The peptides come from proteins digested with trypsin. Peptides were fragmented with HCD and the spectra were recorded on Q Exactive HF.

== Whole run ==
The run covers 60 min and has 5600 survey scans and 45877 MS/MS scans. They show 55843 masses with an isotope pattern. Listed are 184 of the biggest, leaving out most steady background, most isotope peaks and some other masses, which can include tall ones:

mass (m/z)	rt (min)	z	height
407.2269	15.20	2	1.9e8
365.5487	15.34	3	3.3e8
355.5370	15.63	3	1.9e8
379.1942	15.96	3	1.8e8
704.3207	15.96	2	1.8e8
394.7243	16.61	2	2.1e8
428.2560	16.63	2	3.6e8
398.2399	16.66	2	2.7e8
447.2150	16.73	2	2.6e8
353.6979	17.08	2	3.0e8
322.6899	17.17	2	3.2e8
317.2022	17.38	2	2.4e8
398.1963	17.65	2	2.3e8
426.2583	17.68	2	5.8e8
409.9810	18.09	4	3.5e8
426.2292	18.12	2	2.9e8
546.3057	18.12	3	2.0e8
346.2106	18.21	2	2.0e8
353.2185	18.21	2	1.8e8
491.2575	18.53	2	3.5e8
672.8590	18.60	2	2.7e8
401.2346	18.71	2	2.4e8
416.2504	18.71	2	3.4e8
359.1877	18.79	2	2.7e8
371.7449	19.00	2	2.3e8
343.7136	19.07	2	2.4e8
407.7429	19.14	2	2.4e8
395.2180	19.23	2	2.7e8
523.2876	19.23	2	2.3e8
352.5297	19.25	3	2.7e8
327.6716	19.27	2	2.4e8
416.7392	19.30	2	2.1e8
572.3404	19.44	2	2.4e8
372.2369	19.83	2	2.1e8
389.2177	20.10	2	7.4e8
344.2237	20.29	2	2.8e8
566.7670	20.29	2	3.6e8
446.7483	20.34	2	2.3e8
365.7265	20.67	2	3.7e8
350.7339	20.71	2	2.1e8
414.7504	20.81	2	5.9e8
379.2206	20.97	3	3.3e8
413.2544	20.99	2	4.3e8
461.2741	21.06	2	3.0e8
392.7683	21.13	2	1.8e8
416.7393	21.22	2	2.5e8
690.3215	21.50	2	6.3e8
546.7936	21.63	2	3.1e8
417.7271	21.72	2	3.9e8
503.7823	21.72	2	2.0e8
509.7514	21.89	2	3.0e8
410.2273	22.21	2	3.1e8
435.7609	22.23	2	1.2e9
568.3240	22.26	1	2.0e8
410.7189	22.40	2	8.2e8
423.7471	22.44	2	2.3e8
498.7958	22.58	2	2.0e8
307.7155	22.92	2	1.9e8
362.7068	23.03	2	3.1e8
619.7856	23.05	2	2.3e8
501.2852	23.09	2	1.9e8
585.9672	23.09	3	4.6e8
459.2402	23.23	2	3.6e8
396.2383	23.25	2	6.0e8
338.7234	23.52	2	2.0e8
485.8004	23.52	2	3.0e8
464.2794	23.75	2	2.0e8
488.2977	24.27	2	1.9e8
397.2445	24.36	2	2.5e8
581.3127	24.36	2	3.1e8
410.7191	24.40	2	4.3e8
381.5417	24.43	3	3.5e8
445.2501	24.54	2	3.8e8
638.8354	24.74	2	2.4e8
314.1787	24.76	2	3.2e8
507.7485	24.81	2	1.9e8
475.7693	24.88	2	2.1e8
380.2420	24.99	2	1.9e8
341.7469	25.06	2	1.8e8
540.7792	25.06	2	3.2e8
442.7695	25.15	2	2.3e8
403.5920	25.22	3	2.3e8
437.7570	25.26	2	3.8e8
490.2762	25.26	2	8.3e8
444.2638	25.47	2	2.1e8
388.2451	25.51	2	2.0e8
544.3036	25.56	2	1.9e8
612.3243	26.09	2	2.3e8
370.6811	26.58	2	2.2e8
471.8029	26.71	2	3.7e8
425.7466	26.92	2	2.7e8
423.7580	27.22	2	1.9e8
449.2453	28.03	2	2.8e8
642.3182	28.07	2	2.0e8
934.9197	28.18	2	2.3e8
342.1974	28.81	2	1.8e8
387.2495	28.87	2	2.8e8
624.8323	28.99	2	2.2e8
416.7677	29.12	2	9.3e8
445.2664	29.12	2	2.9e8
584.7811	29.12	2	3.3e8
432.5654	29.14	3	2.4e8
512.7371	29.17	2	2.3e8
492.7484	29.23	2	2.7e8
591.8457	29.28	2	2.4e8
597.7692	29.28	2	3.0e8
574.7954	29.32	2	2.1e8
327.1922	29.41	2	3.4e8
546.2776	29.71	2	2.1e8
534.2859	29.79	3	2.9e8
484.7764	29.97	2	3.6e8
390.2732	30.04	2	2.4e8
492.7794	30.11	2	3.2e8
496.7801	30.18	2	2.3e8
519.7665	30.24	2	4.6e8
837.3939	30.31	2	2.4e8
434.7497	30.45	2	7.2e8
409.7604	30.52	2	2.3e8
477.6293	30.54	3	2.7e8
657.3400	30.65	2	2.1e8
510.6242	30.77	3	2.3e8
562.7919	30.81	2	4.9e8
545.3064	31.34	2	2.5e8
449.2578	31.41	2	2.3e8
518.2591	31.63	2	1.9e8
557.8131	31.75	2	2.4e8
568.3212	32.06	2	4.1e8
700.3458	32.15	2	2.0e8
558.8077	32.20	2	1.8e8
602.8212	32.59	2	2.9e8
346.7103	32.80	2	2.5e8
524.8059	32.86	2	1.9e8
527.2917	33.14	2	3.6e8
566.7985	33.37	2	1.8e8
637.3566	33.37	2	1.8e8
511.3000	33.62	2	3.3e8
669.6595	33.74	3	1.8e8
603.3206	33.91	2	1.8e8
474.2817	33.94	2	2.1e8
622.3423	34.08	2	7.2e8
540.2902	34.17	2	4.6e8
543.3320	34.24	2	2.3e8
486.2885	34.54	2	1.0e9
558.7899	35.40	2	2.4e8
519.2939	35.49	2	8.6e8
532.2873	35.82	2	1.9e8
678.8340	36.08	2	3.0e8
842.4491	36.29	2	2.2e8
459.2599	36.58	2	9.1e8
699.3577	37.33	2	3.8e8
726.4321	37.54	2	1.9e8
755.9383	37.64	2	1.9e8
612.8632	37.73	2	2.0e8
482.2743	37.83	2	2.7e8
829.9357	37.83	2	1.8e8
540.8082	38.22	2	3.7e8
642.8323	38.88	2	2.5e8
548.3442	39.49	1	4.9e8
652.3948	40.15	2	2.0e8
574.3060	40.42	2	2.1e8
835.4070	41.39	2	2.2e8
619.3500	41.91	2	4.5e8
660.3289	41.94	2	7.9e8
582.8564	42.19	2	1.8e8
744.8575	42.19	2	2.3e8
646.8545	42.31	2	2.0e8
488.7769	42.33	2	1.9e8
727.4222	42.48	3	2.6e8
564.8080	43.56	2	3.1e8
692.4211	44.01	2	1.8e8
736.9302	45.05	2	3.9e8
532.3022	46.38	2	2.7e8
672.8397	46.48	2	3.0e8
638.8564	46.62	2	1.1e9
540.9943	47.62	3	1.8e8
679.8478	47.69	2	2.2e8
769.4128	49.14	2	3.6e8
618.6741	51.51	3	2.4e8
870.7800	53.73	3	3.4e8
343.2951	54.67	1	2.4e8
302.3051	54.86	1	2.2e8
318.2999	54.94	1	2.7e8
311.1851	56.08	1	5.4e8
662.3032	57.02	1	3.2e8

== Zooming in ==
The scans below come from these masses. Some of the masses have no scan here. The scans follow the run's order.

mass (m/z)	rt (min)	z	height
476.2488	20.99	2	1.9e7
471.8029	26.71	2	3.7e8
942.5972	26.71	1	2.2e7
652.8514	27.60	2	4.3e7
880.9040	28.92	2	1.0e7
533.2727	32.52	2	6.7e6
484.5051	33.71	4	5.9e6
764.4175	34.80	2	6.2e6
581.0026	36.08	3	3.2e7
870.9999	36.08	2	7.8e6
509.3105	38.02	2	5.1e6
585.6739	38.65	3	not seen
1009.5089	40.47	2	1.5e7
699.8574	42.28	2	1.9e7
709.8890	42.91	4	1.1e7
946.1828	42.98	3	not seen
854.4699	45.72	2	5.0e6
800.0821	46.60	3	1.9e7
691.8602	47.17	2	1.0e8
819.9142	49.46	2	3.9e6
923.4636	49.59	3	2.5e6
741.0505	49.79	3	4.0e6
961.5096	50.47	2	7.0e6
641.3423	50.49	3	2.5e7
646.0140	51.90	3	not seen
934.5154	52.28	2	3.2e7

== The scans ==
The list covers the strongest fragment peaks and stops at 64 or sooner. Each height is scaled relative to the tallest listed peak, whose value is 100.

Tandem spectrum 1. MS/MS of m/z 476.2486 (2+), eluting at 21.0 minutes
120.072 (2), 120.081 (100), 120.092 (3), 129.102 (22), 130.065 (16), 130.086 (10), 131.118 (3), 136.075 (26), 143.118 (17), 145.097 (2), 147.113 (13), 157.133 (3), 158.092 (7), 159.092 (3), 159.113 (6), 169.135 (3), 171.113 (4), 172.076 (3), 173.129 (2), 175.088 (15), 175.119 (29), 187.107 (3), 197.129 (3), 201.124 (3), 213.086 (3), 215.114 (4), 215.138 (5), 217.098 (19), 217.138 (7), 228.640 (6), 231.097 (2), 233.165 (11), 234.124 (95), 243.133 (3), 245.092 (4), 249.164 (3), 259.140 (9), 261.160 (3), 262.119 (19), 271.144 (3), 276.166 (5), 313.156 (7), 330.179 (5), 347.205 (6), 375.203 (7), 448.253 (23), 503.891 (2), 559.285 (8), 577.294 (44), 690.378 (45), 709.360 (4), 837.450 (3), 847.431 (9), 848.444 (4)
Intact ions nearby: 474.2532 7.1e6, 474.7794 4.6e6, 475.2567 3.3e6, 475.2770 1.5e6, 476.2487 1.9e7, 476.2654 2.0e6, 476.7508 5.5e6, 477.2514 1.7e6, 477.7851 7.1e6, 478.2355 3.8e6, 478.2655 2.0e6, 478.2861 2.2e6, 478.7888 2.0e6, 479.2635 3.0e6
Plausible peptides:
1. NFIETATR [0.99]
Interpreted peaks: y1 at 175.12 | y2 at 276.17 | y3 at 347.21 | y4 at 448.25 | y5 at 577.29 | y6 at 690.38 | y7 at 837.45 | b2 at 262.12 | b3 at 375.20 | y1-NH3 at 158.09 | y2-NH3 at 259.14 | y3-NH3 at 330.18 | y5-H2O at 559.29 | b2-NH3 at 245.09 | a2 at 234.12 | int. ET-H2O at 213.09 | int. IE-CO at 215.14 | int. ET at 231.10 | int. FI-CO at 233.17 | int. IE at 243.13 | int. FI at 261.16 | immonium F at 120.08

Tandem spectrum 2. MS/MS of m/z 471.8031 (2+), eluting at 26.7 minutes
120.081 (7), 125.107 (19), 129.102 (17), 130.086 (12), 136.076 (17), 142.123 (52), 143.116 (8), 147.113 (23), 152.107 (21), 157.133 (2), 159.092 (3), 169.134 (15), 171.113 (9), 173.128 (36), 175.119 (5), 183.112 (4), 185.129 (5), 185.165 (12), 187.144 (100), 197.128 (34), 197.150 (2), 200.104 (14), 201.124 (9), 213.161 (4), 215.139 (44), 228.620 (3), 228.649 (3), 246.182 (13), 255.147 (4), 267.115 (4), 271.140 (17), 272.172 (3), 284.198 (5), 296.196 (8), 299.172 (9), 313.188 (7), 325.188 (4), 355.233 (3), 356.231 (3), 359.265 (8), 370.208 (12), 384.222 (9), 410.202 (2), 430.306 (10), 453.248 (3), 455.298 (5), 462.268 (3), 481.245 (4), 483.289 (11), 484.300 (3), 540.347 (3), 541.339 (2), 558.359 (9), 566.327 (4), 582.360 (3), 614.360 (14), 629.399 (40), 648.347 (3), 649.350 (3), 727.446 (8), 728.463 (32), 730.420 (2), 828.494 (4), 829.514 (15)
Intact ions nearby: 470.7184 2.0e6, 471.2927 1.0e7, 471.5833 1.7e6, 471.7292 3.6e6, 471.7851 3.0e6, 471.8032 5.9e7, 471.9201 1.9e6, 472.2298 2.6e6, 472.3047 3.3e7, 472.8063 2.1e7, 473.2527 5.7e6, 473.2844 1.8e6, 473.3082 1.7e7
Plausible peptides:
1. LTVAQALVK [0.99]
Interpreted peaks: y1 at 147.11 | y2 at 246.18 | y3 at 359.27 | y4 at 430.31 | y5 at 558.36 | y6 at 629.40 | y7 at 728.46 | y8 at 829.51 | b2 at 215.14 | y1-H2O at 129.10 | y1-NH3 at 130.09 | y5-NH3 at 541.34 | b2-H2O at 197.13 | b3-H2O at 296.20 | b6-H2O at 566.33 | a2 at 187.14 | int. AL-CO at 157.13 | int. VA at 171.11 | int. TV-CO at 173.13 | int. TV-H2O at 183.11 | int. AL at 185.13 | int. LV-CO at 185.17 | int. AQ at 200.10 | int. TV at 201.12 | int. LV at 213.16 | int. AQA at 271.14 | int. ALV at 284.20 | int. VAQ at 299.17 | int. QAL at 313.19 | int. VAQA at 370.21 | int. AQAL at 384.22

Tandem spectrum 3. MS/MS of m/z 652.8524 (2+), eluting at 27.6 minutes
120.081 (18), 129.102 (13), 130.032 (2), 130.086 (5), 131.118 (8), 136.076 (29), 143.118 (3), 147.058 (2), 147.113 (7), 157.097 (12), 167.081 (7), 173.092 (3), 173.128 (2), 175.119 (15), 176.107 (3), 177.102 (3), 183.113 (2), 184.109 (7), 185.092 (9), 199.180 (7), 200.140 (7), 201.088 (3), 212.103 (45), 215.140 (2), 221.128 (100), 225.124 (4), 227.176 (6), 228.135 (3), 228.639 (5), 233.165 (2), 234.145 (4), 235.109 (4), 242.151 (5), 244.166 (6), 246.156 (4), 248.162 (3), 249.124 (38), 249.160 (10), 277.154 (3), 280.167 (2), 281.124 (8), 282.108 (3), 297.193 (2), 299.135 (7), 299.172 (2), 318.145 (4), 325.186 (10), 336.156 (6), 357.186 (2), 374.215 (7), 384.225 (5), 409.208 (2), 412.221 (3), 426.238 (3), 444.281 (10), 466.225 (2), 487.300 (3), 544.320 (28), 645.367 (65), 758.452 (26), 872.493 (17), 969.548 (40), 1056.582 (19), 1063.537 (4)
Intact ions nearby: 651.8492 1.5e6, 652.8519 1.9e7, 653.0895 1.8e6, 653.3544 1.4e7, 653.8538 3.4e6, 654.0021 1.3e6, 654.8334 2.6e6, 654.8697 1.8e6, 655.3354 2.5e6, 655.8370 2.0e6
Plausible peptides:
1. TFSPNITGIQAR [0.99]
Interpreted peaks: y1 at 175.12 | y2 at 246.16 | y3 at 374.22 | y4 at 487.30 | y5 at 544.32 | y6 at 645.37 | y7 at 758.45 | y8 at 872.49 | y9 at 969.55 | y10 at 1056.58 | b2 at 249.12 | b3 at 336.16 | y3-NH3 at 357.19 | b3-H2O at 318.15 | a2 at 221.13 | int. SP-CO at 157.10 | int. SP-H2O at 167.08 | int. PN-CO at 184.11 | int. SP at 185.09 | int. NI-CO at 200.14 | int. PN at 212.10 | int. IT at 215.14 | int. NI at 228.14 | int. FS at 235.11 | int. IQ at 242.15 | int. SPN-H2O at 281.12 | int. SPN at 299.14 | int. GIQ at 299.17 | int. PNI at 325.19 | int. SPNI at 412.22 | int. PNIT at 426.24 | immonium F at 120.08

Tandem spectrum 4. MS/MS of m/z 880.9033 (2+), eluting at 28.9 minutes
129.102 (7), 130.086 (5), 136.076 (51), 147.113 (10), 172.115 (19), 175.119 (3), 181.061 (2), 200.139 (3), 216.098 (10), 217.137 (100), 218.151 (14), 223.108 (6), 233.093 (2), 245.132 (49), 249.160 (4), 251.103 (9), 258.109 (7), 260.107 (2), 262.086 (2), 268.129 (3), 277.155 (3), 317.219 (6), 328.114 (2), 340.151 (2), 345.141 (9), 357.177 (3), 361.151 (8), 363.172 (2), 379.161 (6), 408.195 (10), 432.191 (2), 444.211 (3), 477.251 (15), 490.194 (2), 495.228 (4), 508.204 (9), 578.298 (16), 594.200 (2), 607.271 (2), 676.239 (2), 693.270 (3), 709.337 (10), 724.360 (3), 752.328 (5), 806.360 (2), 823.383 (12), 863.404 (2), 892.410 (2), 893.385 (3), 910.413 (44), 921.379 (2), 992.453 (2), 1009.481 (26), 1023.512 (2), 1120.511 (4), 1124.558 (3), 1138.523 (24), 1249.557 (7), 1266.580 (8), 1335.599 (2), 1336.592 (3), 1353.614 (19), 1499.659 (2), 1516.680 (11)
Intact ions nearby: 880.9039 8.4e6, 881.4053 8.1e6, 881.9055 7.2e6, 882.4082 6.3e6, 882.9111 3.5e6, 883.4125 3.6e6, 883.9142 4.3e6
Plausible peptides:
1. MIYSQEVSNMTC[Carbamidomethyl]VAK [0.99]
Interpreted peaks: y1 at 147.11 | y2 at 218.15 | y3 at 317.22 | y4 at 477.25 | y5 at 578.30 | y6 at 709.34 | y7 at 823.38 | y8 at 910.41 | y9 at 1009.48 | y10 at 1138.52 | y11 at 1266.58 | y12 at 1353.61 | y13 at 1516.68 | b2 at 245.13 | b3 at 408.20 | b4 at 495.23 | b6 at 752.33 | y1-H2O at 129.10 | y1-NH3 at 130.09 | y2-H2O at 200.14 | y7-NH3 at 806.36 | y8-H2O at 892.41 | y8-NH3 at 893.39 | y9-NH3 at 992.45 | y10-H2O at 1120.51 | y11-NH3 at 1249.56 | y12-H2O at 1335.60 | y12-NH3 at 1336.59 | y13-NH3 at 1499.66 | a2 at 217.14 | int. SQ at 216.10 | int. YS-CO at 223.11 | int. MT at 233.09 | int. IY-CO at 249.16 | int. YS at 251.10 | int. QE at 258.11 | int. C[Carbamidomethyl]V at 260.11 | int. TC[Carbamidomethyl] at 262.09 | int. IY at 277.16 | int. SQE at 345.14 | int. QEV at 357.18 | int. TC[Carbamidomethyl]V at 361.15 | int. YSQ at 379.16 | int. VSNM at 432.19 | int. SQEV at 444.21 | int. YSQE at 508.20 | immonium Y at 136.08

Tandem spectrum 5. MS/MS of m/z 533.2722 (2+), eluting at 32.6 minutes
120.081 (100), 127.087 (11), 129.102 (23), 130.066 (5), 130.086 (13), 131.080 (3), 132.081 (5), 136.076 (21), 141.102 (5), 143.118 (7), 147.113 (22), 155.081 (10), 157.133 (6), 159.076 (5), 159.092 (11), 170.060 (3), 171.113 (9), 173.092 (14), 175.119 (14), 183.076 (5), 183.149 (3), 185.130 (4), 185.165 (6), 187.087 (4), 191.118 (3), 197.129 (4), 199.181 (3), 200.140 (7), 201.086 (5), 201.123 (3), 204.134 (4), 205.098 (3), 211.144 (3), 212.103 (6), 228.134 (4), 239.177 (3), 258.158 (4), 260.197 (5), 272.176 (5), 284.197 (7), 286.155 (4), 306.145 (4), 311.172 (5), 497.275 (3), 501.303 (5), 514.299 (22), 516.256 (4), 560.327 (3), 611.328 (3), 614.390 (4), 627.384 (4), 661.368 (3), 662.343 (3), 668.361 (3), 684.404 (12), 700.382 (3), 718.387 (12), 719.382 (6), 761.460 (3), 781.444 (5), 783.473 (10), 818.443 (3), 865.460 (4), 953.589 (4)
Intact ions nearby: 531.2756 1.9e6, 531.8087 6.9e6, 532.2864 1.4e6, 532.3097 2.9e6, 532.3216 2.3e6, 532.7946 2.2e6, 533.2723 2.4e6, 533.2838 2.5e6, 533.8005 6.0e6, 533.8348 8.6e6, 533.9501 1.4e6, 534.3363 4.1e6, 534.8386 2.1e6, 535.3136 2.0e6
Plausible peptides:
1. EAFGTNWLK [0.99]
Interpreted peaks: y1 at 147.11 | y2 at 260.20 | y4 at 560.33 | y5 at 661.37 | y6 at 718.39 | y7 at 865.46 | b2 at 201.09 | y1-H2O at 129.10 | y1-NH3 at 130.09 | y6-H2O at 700.38 | b2-H2O at 183.08 | a2 at 173.09 | int. FGT at 306.15 | immonium F at 120.08 | immonium W at 159.09
Likely also present: IGIVGLPNVGK [z=2] - b2 at 171.11 | y2 at 204.13 | b3 at 284.20 | y5 at 514.30 | y6 at 627.38 | y7 at 684.40 | y8 at 783.47

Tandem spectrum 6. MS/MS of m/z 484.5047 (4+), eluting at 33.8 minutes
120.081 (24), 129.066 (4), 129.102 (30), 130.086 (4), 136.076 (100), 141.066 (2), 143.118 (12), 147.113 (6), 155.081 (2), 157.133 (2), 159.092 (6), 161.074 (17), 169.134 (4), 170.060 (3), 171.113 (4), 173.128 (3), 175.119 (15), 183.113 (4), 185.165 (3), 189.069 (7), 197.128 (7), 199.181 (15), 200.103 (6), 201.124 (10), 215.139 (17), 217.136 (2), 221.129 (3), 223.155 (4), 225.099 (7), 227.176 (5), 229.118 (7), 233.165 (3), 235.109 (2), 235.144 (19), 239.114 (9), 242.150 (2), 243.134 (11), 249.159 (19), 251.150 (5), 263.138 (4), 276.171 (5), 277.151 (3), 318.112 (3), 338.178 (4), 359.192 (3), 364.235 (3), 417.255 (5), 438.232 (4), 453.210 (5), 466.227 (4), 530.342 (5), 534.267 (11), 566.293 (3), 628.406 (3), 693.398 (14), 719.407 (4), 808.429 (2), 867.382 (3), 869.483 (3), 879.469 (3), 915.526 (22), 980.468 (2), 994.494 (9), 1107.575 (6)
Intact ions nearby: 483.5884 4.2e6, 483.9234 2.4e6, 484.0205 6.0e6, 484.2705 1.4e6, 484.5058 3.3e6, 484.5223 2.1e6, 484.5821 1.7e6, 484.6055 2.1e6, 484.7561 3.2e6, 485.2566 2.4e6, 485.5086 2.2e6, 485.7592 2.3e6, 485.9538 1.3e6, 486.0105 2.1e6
Plausible peptides:
1. VYLDLSHIDADYLNRK [0.99]
Interpreted peaks: y1 at 147.11 | y3 at 417.26 | y4 at 530.34 | y5 at 693.40 | y6 at 808.43 | y7 at 879.47 | y8 at 994.49 | y9 at 1107.58 | b2 at 263.14 | y1-H2O at 129.10 | y1-NH3 at 130.09 | a2 at 235.14 | int. DLSH at 453.21 | immonium Y at 136.08

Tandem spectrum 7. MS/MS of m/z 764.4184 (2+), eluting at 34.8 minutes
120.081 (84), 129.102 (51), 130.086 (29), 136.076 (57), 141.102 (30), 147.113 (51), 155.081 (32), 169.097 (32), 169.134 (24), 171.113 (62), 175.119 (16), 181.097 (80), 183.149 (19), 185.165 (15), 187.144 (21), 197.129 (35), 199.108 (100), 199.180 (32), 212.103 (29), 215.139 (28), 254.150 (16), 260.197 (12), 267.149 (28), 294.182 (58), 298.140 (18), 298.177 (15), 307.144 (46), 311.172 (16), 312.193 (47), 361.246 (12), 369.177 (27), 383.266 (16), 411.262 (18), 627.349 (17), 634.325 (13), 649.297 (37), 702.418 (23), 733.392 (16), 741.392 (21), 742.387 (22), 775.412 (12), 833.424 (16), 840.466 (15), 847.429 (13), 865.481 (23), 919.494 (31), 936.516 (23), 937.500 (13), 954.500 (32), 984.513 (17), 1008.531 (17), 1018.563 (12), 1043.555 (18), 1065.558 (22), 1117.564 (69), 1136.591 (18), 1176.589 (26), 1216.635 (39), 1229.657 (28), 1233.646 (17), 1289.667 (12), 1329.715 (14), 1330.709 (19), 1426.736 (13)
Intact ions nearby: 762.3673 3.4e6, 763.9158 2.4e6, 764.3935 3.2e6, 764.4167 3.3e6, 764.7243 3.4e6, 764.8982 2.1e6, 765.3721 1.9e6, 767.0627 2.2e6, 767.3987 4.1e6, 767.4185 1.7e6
Plausible peptides:
1. PTIVYNVNHETLK [0.90]
Interpreted peaks: y1 at 147.11 | y2 at 260.20 | y3 at 361.25 | y5 at 627.35 | y6 at 741.39 | y7 at 840.47 | y8 at 954.50 | y9 at 1117.56 | y10 at 1216.64 | y11 at 1329.72 | b2 at 199.11 | b3 at 312.19 | b4 at 411.26 | y1-H2O at 129.10 | y1-NH3 at 130.09 | b2-H2O at 181.10 | b3-H2O at 294.18 | a2 at 171.11 | a4 at 383.27 | int. TI-CO at 187.14 | int. TI-H2O at 197.13 | int. TI at 215.14 | immonium Y at 136.08 | y11+i at 1330.71

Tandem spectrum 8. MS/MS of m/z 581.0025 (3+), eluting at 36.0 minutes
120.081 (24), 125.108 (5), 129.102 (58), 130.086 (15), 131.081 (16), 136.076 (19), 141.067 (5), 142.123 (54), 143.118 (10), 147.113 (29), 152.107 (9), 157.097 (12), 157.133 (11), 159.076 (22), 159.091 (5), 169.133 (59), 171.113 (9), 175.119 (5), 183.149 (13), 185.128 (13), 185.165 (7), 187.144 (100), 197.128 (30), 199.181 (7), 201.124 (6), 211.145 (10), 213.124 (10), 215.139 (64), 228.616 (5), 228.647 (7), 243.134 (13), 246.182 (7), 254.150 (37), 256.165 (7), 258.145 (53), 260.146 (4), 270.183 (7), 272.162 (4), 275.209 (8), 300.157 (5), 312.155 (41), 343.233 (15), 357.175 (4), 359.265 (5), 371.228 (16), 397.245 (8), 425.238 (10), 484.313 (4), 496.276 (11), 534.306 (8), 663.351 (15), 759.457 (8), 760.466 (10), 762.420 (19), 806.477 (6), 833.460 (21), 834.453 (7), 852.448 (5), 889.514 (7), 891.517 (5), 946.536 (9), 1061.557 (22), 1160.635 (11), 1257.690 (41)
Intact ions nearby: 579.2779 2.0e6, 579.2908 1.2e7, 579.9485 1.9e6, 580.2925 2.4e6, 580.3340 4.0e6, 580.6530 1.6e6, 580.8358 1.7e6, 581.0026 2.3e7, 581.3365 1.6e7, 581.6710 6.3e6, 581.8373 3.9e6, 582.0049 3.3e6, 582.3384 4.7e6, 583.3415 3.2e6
Plausible peptides:
1. ITGVIPVDLAVEQMKK [0.99]
Interpreted peaks: y1 at 147.11 | y2 at 275.21 | y4 at 534.31 | y5 at 663.35 | y6 at 762.42 | y7 at 833.46 | y8 at 946.54 | y9 at 1061.56 | y10 at 1160.64 | y11 at 1257.69 | b2 at 215.14 | b3 at 272.16 | b4 at 371.23 | b5 at 484.31 | y1-H2O at 129.10 | y1-NH3 at 130.09 | b2-H2O at 197.13 | b3-H2O at 254.15 | a2 at 187.14 | a4 at 343.23 | int. TG-CO at 131.08 | int. TG-H2O at 141.07 | int. AV-CO at 143.12 | int. GV at 157.10 | int. LA-CO at 157.13 | int. TG at 159.08 | int. AV at 171.11 | int. IP-CO at 183.15 | int. LA at 185.13 | int. IP at 211.15 | int. TGV at 258.15 | int. GVI at 270.18 | int. DLA at 300.16 | int. PVD at 312.16 | int. VEQ at 357.18 | int. IPVD at 425.24 | int. PVDLA at 496.28

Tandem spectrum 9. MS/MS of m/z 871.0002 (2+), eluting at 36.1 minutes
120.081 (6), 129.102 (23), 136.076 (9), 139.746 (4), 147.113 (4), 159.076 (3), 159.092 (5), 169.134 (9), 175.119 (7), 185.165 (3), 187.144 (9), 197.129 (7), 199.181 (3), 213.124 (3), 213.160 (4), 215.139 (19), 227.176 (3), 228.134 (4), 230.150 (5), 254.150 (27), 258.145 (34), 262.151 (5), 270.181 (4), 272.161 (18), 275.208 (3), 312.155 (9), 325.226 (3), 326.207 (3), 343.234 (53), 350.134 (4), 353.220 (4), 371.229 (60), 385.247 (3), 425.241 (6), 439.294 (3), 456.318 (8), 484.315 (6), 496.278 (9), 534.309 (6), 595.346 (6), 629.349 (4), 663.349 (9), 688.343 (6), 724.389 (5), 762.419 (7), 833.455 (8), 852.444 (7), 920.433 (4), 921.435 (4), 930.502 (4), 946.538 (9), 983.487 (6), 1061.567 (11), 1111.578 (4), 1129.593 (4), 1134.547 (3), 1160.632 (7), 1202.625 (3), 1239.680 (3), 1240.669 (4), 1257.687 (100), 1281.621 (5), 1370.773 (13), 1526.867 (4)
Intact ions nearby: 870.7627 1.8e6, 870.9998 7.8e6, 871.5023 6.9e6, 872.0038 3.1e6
The same neutral mass as scan 8, in a different charge state and at about the same time. Recurring here: scan 8's y4, y5, y6, y7, y8, y9, y10 and y11.
Plausible peptides:
1. ITGVIPVDLAVEQMKK [0.99]
Interpreted peaks: y1 at 147.11 | y2 at 275.21 | y4 at 534.31 | y5 at 663.35 | y6 at 762.42 | y7 at 833.46 | y8 at 946.54 | y9 at 1061.57 | y10 at 1160.63 | y11 at 1257.69 | y11(2+) at 629.35 | y12 at 1370.77 | y14 at 1526.87 | b2 at 215.14 | b3 at 272.16 | b4 at 371.23 | b5 at 484.32 | y1-H2O at 129.10 | y11-H2O at 1239.68 | y11-NH3 at 1240.67 | b2-H2O at 197.13 | b3-H2O at 254.15 | b4-H2O at 353.22 | a2 at 187.14 | a4 at 343.23 | a5 at 456.32 | int. TG at 159.08 | int. VI-CO at 185.17 | int. VI at 213.16 | int. TGV at 258.15 | int. GVI at 270.18 | int. PVD at 312.16 | int. IPVD at 425.24 | int. PVDLA at 496.28 | int. PVDLAV at 595.35

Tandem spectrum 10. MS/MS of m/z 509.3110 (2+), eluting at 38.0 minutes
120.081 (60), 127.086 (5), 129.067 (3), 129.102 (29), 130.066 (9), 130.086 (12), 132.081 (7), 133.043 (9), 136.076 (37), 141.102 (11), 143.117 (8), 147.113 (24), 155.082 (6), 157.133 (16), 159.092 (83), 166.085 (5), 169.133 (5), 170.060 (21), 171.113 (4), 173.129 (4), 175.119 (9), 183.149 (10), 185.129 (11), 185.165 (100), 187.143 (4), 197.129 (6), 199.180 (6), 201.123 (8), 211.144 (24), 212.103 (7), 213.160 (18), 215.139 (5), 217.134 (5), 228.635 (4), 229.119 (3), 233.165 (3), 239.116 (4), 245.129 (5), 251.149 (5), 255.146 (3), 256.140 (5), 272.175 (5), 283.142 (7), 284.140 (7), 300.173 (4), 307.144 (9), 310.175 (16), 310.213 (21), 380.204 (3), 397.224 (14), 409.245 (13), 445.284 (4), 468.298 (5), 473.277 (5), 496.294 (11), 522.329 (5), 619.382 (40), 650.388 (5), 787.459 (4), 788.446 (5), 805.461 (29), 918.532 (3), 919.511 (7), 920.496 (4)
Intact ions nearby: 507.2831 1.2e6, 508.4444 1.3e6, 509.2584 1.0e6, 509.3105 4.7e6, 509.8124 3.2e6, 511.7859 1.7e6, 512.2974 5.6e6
Plausible peptides:
1. VIWPLVYK [0.99]
Interpreted peaks: y1 at 147.11 | y2 at 310.18 | y3 at 409.25 | y4 at 522.33 | y5 at 619.38 | y6 at 805.46 | b2 at 213.16 | b4 at 496.29 | y1-H2O at 129.10 | y1-NH3 at 130.09 | a2 at 185.17 | a4 at 468.30 | int. PL-CO at 183.15 | int. PL at 211.14 | int. IW-CO at 272.18 | int. WP at 284.14 | int. IW at 300.17 | int. PLV at 310.21 | int. IWP at 397.22 | int. PLVY at 473.28 | immonium Y at 136.08 | immonium W at 159.09

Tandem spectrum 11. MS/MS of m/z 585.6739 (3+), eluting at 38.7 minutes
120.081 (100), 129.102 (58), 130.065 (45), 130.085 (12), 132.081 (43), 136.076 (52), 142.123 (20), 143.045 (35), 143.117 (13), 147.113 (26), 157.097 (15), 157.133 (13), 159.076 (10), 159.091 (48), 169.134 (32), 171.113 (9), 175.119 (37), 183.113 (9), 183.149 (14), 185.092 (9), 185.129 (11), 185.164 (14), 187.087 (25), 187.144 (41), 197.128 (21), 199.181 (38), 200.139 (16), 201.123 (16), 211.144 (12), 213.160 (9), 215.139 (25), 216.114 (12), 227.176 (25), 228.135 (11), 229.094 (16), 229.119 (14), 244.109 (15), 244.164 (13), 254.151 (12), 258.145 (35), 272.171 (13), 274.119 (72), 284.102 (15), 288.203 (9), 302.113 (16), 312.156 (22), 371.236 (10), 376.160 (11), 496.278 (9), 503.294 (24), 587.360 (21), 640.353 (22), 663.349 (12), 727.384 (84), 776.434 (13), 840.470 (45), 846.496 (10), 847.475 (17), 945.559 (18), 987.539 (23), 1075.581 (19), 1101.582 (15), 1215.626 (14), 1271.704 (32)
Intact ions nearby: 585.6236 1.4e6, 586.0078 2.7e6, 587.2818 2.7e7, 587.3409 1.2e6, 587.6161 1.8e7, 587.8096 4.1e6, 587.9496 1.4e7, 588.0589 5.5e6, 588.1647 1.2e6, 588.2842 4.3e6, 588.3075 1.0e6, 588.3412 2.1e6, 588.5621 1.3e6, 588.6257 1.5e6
Plausible peptides: not identified

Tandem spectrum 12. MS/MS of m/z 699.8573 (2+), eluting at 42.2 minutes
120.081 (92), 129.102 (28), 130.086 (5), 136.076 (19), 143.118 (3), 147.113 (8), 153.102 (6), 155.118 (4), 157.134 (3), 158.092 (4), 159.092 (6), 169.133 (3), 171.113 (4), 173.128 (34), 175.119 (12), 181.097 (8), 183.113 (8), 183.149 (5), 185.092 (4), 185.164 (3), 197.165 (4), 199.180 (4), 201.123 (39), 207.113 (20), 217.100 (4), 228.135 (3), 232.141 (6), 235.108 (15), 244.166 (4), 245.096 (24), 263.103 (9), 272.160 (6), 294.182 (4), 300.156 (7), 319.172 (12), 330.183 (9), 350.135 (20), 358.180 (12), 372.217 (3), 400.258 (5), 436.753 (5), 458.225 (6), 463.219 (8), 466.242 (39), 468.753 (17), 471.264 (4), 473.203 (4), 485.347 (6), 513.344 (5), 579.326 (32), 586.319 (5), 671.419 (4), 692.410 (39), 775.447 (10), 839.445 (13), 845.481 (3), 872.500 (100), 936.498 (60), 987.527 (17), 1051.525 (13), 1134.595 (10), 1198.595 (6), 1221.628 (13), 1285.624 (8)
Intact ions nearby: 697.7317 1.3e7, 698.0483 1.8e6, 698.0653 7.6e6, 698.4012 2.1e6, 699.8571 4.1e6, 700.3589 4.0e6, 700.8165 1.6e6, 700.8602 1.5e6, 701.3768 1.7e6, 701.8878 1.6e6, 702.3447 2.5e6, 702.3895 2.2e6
Plausible peptides:
1. ISFDPM[Oxidation]LIFSGR [0.99]
Interpreted peaks: y1 at 175.12 | y2 at 232.14 | y3 at 319.17 | y4 at 466.24 | y5 at 579.33 | y6 at 692.41 | y7 at 839.45 | y8 at 936.50 | y8(2+) at 468.75 | y9 at 1051.53 | y10 at 1198.60 | y11 at 1285.62 | b2 at 201.12 | b4 at 463.22 | y1-NH3 at 158.09 | y7-CH4SO at 775.45 | y8-CH4SO at 872.50 | y8-CH4SO(2+) at 436.75 | y9-CH4SO at 987.53 | y10-CH4SO at 1134.60 | y11-CH4SO at 1221.63 | b2-H2O at 183.11 | b3-H2O at 330.18 | a2 at 173.13 | int. SF-CO at 207.11 | int. PM[Oxidation]-CO at 217.10 | int. SF at 235.11 | int. PM[Oxidation] at 245.10 | int. FD at 263.10 | int. SFD at 350.14 | int. PM[Oxidation]L at 358.18 | int. PM[Oxidation]LI at 471.26 | immonium F at 120.08

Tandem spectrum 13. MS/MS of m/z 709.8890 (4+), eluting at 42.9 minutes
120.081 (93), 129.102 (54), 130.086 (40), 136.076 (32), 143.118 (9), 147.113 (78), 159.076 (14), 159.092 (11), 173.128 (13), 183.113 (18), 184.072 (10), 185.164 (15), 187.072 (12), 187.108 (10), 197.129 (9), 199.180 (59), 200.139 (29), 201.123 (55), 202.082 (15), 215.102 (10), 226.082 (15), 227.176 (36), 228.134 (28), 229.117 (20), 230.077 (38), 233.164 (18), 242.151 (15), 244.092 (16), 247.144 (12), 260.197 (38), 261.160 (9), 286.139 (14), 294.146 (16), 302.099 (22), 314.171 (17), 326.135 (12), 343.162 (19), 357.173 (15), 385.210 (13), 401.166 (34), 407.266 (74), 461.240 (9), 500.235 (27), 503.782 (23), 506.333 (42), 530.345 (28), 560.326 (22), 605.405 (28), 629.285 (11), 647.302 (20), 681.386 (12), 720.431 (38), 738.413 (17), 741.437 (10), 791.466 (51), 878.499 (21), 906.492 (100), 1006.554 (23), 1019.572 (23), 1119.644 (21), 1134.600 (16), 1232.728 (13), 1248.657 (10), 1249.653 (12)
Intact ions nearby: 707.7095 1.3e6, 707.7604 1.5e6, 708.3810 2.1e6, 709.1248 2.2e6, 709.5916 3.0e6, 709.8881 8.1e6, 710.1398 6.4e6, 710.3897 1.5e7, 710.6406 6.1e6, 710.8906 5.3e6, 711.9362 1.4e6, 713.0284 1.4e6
Plausible peptides:
1. LLFRPGGHGALIENLNDLDADVVFIK [0.99]
Interpreted peaks: y1 at 147.11 | y2 at 260.20 | y3 at 407.27 | y4 at 506.33 | y5 at 605.41 | y6 at 720.43 | y7 at 791.47 | y8 at 906.49 | y9 at 1019.57 | y10 at 1134.60 | y11 at 1248.66 | b2 at 227.18 | b4 at 530.35 | b7 at 741.44 | b8 at 878.50 | b10 at 1006.55 | b10(2+) at 503.78 | b11 at 1119.64 | b11(2+) at 560.33 | b12 at 1232.73 | b13(2+) at 681.39 | b14(2+) at 738.41 | y1-H2O at 129.10 | y1-NH3 at 130.09 | a2 at 199.18 | int. DA-CO at 159.08 | int. DA at 187.07 | int. DV-CO at 187.11 | int. NL-CO at 200.14 | int. DL-CO at 201.12 | int. ND-CO at 202.08 | int. DV at 215.10 | int. EN-H2O at 226.08 | int. NL at 228.13 | int. DL at 229.12 | int. ND at 230.08 | int. LF-CO at 233.16 | int. GAL at 242.15 | int. EN at 244.09 | int. VF at 247.14 | int. LF at 261.16 | int. ADV at 286.14 | int. DAD at 302.10 | int. DVV at 314.17 | int. LND at 343.16 | int. ADVV at 385.21 | int. DADV at 401.17 | int. DVVF at 461.24 | immonium F at 120.08 | y11+i at 1249.65

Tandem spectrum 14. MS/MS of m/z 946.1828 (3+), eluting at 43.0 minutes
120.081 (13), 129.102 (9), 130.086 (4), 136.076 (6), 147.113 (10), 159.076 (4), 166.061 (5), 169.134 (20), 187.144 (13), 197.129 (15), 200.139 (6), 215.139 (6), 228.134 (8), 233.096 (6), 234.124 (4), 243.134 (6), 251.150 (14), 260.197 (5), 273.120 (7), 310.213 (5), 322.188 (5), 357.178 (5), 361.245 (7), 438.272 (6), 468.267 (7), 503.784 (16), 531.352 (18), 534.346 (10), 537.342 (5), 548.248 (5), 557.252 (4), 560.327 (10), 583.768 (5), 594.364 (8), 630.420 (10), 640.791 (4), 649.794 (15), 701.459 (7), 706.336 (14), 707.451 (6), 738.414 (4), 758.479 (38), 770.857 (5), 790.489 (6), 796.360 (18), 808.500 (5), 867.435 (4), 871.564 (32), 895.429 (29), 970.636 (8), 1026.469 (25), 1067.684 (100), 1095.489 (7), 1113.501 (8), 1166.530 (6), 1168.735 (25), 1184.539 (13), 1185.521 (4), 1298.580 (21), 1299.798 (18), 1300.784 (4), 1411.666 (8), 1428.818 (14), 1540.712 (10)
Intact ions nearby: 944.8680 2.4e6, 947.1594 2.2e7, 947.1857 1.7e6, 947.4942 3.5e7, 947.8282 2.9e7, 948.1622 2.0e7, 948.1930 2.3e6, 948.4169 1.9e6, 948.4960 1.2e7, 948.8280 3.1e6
Same neutral mass as scan 13, in a different charge state and at about the same time. The peaks in common include scan 13's b10(2+), b11(2+), b14(2+), y1 and y2.
Plausible peptides:
1. LLFRPGGHGALIENLNDLDADVVFIK [0.60]
Interpreted peaks: y1 at 147.11 | y2 at 260.20 | b9(2+) at 468.27 | b10(2+) at 503.78 | b11(2+) at 560.33 | b14(2+) at 738.41 | y1-H2O at 129.10 | y1-NH3 at 130.09 | immonium F at 120.08

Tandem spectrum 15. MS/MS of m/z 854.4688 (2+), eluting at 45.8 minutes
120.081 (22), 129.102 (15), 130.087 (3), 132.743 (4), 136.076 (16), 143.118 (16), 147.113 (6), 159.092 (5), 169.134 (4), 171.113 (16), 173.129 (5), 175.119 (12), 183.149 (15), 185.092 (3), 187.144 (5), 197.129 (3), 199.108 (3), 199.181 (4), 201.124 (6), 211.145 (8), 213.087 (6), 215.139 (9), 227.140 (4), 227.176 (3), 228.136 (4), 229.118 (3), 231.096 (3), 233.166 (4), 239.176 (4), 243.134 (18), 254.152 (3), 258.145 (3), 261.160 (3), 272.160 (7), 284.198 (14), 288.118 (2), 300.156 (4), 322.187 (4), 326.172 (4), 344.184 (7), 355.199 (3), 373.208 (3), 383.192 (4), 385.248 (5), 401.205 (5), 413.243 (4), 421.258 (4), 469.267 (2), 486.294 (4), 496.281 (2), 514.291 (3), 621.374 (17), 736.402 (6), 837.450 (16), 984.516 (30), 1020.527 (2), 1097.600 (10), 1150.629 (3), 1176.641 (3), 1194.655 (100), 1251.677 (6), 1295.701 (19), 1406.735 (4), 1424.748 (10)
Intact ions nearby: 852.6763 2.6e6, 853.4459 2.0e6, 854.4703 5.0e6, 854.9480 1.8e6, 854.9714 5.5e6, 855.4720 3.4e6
Plausible peptides:
1. GLLETPIFTDTVVFR [0.99]
Interpreted peaks: y1 at 175.12 | y2 at 322.19 | y3 at 421.26 | y5 at 621.37 | y6 at 736.40 | y7 at 837.45 | y8 at 984.52 | y9 at 1097.60 | y10 at 1194.66 | y11 at 1295.70 | y12 at 1424.75 | b2 at 171.11 | b3 at 284.20 | b4 at 413.24 | b5 at 514.29 | y10-H2O at 1176.64 | y12-H2O at 1406.74 | b5-H2O at 496.28 | a2 at 143.12 | a4 at 385.25 | a5 at 486.29 | int. TV-CO at 173.13 | int. PI-CO at 183.15 | int. TP at 199.11 | int. LL-CO at 199.18 | int. TV at 201.12 | int. PI at 211.15 | int. ET-H2O at 213.09 | int. LE-CO at 215.14 | int. LL at 227.18 | int. ET at 231.10 | int. IF-CO at 233.17 | int. LE at 243.13 | int. IF at 261.16 | int. LET-H2O at 326.17 | int. LET at 344.18 | immonium F at 120.08

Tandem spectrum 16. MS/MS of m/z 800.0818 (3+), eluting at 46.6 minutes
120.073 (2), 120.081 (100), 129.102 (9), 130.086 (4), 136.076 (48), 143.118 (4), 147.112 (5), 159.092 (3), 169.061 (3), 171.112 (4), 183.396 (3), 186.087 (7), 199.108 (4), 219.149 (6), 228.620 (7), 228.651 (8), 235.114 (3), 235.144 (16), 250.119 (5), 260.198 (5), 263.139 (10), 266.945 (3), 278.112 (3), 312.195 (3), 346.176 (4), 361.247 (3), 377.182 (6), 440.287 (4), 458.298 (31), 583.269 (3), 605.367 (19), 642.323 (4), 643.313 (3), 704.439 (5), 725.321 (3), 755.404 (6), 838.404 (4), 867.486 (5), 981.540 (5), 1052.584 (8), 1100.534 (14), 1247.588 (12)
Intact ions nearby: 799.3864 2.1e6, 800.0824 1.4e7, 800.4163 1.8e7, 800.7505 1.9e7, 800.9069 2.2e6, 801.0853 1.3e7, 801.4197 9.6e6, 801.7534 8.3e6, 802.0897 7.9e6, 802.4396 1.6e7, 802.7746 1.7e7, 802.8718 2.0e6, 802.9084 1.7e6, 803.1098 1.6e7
Plausible peptides:
1. VYIEHLTEDFVANYVFPTLK [0.99]
Interpreted peaks: y1 at 147.11 | y2 at 260.20 | y3 at 361.25 | y4 at 458.30 | y5 at 605.37 | y6 at 704.44 | y7 at 867.49 | y8 at 981.54 | y9 at 1052.58 | b2 at 263.14 | b5 at 642.32 | b6 at 755.40 | b9 at 1100.53 | b10 at 1247.59 | y1-H2O at 129.10 | y1-NH3 at 130.09 | y4-H2O at 440.29 | a2 at 235.14 | int. VA-CO at 143.12 | int. VA at 171.11 | int. AN at 186.09 | int. PT at 199.11 | int. NY-CO at 250.12 | int. NY at 278.11 | int. PTL at 312.20 | int. FPT at 346.18 | int. NYV at 377.18 | immonium F at 120.08 | immonium Y at 136.08

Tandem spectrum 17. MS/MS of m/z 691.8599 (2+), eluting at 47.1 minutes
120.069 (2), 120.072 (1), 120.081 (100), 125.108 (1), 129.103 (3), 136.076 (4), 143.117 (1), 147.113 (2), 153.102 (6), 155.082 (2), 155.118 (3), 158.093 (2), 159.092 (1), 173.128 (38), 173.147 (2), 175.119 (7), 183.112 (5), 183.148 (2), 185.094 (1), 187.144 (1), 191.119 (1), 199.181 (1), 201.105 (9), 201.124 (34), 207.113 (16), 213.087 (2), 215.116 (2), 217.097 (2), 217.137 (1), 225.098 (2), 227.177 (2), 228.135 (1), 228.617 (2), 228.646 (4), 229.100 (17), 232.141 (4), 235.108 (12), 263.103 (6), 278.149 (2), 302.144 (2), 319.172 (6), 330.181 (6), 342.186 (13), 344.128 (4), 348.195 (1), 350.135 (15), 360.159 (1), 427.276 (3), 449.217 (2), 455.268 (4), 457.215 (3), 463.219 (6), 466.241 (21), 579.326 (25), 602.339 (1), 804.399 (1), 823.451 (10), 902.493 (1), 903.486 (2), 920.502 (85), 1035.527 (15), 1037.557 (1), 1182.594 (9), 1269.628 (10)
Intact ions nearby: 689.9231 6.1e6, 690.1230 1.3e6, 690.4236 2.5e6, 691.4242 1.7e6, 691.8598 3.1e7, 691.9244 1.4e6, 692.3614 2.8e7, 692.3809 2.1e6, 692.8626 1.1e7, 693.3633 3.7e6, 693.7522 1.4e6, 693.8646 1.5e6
Compared with scan 12, the neutral mass is about 15.99 Da lighter. The peaks in common include scan 12's b2, b4, y1, y2, y3, y4 and y5. Moved by the same mass: that scan's y7 to 823.45, y8 to 920.50, y9 to 1035.53, y10 to 1182.59, y11 to 1269.63.
Plausible peptides:
1. ISFDPMLIFSGR [0.99]
Interpreted peaks: y1 at 175.12 | y2 at 232.14 | y3 at 319.17 | y4 at 466.24 | y5 at 579.33 | y7 at 823.45 | y8 at 920.50 | y9 at 1035.53 | y10 at 1182.59 | y11 at 1269.63 | b2 at 201.12 | b3 at 348.20 | b4 at 463.22 | b7 at 804.40 | y1-NH3 at 158.09 | y2-NH3 at 215.12 | y3-NH3 at 302.14 | y4-NH3 at 449.22 | y8-H2O at 902.49 | y8-NH3 at 903.49 | b2-H2O at 183.11 | b3-H2O at 330.18 | a2 at 173.13 | int. DP-CO at 185.09 | int. LI-CO at 199.18 | int. PM-CO at 201.11 | int. SF-CO at 207.11 | int. DP at 213.09 | int. SF-H2O at 217.10 | int. LI at 227.18 | int. PM at 229.10 | int. SF at 235.11 | int. FD at 263.10 | int. PML at 342.19 | int. DPM at 344.13 | int. SFD at 350.14 | int. PMLI at 455.27 | int. DPML at 457.22 | int. PMLIF at 602.34 | immonium F at 120.08

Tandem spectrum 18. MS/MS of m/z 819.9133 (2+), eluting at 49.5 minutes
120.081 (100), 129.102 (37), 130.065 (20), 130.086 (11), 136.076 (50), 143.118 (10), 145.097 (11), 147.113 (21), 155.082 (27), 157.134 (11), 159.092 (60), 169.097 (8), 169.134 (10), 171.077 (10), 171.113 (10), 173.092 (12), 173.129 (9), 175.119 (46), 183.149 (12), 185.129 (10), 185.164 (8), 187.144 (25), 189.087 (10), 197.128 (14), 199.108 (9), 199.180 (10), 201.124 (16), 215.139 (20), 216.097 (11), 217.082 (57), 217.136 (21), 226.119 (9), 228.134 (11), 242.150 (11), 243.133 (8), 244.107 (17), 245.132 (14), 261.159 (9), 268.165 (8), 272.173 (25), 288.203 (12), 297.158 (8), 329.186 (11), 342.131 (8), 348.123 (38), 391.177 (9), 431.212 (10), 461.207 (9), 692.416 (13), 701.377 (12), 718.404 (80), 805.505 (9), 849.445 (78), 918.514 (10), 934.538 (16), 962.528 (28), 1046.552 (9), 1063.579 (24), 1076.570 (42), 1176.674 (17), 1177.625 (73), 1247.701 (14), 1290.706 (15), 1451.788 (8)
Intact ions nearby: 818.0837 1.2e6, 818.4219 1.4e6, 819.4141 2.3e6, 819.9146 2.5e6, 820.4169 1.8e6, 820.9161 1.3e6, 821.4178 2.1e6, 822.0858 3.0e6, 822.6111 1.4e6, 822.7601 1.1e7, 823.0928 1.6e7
Plausible peptides:
1. TDMLTNIMPFWLR via the M+1 peak [0.99]
Interpreted peaks: y1 at 175.12 | y2 at 288.20 | y5 at 718.40 | y6 at 849.45 | y7 at 962.53 | y8 at 1076.57 | y9 at 1177.63 | y10 at 1290.71 | b2 at 217.08 | b3 at 348.12 | b4 at 461.21 | y5-NH3 at 701.38 | a2 at 189.09 | int. LT-CO at 187.14 | int. LT-H2O at 197.13 | int. LT at 215.14 | int. TN at 216.10 | int. ML-CO at 217.14 | int. NI at 228.13 | int. ML at 245.13 | int. PFW at 431.21 | immonium F at 120.08 | immonium W at 159.09

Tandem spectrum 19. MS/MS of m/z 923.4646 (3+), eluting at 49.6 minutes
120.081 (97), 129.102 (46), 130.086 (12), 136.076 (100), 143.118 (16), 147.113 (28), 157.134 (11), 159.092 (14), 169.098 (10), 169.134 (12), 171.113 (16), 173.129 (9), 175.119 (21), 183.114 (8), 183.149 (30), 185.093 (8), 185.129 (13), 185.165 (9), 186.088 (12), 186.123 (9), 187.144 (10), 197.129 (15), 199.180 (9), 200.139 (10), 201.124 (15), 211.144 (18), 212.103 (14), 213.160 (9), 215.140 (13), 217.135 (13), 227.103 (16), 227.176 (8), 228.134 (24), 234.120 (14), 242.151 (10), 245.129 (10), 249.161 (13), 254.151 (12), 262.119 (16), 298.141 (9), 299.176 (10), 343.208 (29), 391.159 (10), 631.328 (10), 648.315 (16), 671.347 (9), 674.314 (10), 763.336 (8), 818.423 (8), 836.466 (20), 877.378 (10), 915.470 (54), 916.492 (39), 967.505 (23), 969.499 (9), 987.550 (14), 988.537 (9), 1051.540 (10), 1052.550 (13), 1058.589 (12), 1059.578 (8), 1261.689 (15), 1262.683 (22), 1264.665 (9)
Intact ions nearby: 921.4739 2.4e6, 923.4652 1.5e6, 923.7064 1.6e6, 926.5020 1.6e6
Plausible peptides:
1. SGPTNYIMGLSFITEGAIPFAAADPAR via the M+1 peak [0.60]
Interpreted peaks: y1 at 175.12 | y3 at 343.21 | y7 at 671.35 | y8 at 818.42 | y9 at 915.47 | int. GAI at 242.15 | immonium F at 120.08 | immonium Y at 136.08

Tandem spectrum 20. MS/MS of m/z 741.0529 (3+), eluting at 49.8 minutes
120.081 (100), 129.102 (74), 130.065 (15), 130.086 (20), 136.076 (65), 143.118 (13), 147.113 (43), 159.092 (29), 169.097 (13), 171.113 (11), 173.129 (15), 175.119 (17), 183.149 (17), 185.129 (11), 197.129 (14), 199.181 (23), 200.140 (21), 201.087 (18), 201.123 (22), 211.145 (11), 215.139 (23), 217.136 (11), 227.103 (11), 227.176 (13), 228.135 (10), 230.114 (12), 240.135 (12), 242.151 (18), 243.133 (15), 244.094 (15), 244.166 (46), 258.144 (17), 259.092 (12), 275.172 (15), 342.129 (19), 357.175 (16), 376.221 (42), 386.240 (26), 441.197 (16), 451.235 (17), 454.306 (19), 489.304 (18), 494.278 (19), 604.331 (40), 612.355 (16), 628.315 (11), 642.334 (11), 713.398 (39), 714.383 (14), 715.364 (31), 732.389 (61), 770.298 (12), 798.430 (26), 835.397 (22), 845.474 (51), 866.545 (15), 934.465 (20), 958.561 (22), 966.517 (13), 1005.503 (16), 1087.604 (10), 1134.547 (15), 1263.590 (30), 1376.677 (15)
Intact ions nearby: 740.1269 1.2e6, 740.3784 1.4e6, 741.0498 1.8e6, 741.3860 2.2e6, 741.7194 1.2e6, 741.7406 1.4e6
Plausible peptides:
1. AKFFPEDVAEELIQDITQK [0.99]
Interpreted peaks: y1 at 147.11 | y2 at 275.17 | y3 at 376.22 | y4 at 489.30 | y5 at 604.33 | y6 at 732.39 | y7 at 845.47 | y8 at 958.56 | y9 at 1087.60 | b2 at 200.14 | b4 at 494.28 | b7 at 835.40 | b8 at 934.47 | b9 at 1005.50 | b10 at 1134.55 | b11 at 1263.59 | b12 at 1376.68 | y1-H2O at 129.10 | y1-NH3 at 130.09 | y2-NH3 at 258.14 | y6-H2O at 714.38 | y6-NH3 at 715.36 | int. VA-CO at 143.12 | int. VA at 171.11 | int. IT-H2O at 197.13 | int. LI-CO at 199.18 | int. AE at 201.09 | int. IT at 215.14 | int. PE at 227.10 | int. LI at 227.18 | int. TQ at 230.11 | int. IQ at 242.15 | int. EL at 243.13 | int. QD at 244.09 | int. EE at 259.09 | int. PED at 342.13 | int. IQD at 357.18 | int. PEDV at 441.20 | immonium F at 120.08

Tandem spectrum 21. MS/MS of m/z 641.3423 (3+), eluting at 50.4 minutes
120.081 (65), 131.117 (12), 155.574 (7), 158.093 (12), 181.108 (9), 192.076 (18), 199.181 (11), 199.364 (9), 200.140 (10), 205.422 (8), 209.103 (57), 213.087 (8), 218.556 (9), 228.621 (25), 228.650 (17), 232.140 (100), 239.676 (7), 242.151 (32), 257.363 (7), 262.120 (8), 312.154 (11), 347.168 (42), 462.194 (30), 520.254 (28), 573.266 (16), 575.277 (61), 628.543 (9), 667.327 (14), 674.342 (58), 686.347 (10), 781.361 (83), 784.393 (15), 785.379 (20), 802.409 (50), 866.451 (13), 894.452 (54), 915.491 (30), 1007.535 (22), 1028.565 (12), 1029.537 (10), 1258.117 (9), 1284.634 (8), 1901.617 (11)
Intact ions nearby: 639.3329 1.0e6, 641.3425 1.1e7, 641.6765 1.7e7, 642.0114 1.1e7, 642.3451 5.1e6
Plausible peptides:
1. AHPDVFNILLQVLDDGR [0.99]
Interpreted peaks: y2 at 232.14 | y3 at 347.17 | y4 at 462.19 | y5 at 575.28 | y6 at 674.34 | y7 at 802.41 | y8 at 915.49 | y9 at 1028.57 | b2 at 209.10 | b5 at 520.25 | b6 at 667.33 | b7 at 781.36 | b8 at 894.45 | b9 at 1007.54 | y1-NH3 at 158.09 | y7-H2O at 784.39 | y7-NH3 at 785.38 | a2 at 181.11 | a8 at 866.45 | int. PD at 213.09 | int. LQ at 242.15 | int. FN at 262.12 | int. PDV at 312.15 | int. PDVFN at 573.27 | int. PDVFNI at 686.35 | immonium F at 120.08

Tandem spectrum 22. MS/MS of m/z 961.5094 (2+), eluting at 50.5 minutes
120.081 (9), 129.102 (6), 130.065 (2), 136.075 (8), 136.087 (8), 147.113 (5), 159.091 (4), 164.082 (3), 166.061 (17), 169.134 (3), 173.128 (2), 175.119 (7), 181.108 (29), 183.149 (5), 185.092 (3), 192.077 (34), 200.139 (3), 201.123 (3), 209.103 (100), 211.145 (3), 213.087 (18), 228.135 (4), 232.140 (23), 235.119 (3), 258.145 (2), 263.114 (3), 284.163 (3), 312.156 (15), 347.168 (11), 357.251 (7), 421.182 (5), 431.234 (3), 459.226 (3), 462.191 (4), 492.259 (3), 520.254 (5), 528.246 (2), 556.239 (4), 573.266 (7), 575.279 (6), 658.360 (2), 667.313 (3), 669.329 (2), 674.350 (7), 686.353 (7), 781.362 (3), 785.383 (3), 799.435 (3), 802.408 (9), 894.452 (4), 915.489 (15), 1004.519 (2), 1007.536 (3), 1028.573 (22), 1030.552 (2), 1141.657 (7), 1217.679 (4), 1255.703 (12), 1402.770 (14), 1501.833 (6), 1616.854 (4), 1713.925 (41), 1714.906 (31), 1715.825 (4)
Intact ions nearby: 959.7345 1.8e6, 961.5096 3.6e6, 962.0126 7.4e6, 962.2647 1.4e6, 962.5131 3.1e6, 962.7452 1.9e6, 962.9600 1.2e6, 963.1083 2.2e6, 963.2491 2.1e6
The same neutral mass as scan 21, at another charge and at about the same time. The peaks in common include scan 21's y2, y3, y4, y5, y6, y7, y8 and y9.
Plausible peptides:
1. AHPDVFNILLQVLDDGR [0.99]
Interpreted peaks: y1 at 175.12 | y2 at 232.14 | y3 at 347.17 | y4 at 462.19 | y5 at 575.28 | y6 at 674.35 | y7 at 802.41 | y8 at 915.49 | y9 at 1028.57 | y10 at 1141.66 | y11 at 1255.70 | y12 at 1402.77 | y13 at 1501.83 | y14 at 1616.85 | y15 at 1713.93 | b2 at 209.10 | b4 at 421.18 | b5 at 520.25 | b6 at 667.31 | b7 at 781.36 | b8 at 894.45 | b9 at 1007.54 | y7-NH3 at 785.38 | a2 at 181.11 | a5 at 492.26 | int. PD-CO at 185.09 | int. NI-CO at 200.14 | int. PD at 213.09 | int. NI at 228.14 | int. HP at 235.12 | int. PDV at 312.16 | int. PDVF at 459.23 | int. PDVFN at 573.27 | int. PDVFNI at 686.35 | immonium F at 120.08

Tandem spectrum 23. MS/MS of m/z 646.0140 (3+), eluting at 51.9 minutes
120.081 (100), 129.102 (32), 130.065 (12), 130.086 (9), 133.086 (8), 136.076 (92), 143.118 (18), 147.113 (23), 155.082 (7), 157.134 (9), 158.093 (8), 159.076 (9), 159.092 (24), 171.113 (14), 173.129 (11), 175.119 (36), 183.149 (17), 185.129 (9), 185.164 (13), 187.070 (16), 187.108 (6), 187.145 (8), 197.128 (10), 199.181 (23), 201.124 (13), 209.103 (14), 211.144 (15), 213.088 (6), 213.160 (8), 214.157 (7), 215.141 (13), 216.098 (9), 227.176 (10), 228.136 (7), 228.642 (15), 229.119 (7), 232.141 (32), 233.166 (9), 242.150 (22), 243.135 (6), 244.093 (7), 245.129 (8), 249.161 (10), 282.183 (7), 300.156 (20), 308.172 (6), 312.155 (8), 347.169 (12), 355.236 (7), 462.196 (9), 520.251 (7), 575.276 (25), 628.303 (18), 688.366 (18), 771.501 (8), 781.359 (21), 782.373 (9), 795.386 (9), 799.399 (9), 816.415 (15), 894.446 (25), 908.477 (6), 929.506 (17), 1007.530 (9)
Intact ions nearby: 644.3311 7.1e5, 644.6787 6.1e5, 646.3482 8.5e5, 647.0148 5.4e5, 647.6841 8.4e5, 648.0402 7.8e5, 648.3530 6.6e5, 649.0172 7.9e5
Plausible peptides: unknown

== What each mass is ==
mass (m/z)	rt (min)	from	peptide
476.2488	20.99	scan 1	NFIETATR
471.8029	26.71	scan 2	LTVAQALVK
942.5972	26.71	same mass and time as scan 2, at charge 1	LTVAQALVK
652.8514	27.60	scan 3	TFSPNITGIQAR
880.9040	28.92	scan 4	MIYSQEVSNMTC[Carbamidomethyl]VAK
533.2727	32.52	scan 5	EAFGTNWLK
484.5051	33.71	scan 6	VYLDLSHIDADYLNRK
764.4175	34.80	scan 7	PTIVYNVNHETLK
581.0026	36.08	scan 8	ITGVIPVDLAVEQMKK
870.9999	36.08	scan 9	ITGVIPVDLAVEQMKK
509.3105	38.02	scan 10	VIWPLVYK
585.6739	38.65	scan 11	unknown
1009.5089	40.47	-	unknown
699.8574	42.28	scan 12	ISFDPM[Oxidation]LIFSGR
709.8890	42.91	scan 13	LLFRPGGHGALIENLNDLDADVVFIK
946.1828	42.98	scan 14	LLFRPGGHGALIENLNDLDADVVFIK (uncertain)
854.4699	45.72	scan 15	GLLETPIFTDTVVFR
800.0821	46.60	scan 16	VYIEHLTEDFVANYVFPTLK
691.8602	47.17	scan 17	ISFDPMLIFSGR
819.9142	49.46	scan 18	TDMLTNIMPFWLR via the M+1 peak
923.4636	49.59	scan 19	SGPTNYIMGLSFITEGAIPFAAADPAR via the M+1 peak (uncertain)
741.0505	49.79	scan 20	AKFFPEDVAEELIQDITQK
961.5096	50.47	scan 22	AHPDVFNILLQVLDDGR
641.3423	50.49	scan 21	AHPDVFNILLQVLDDGR
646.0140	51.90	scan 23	unknown
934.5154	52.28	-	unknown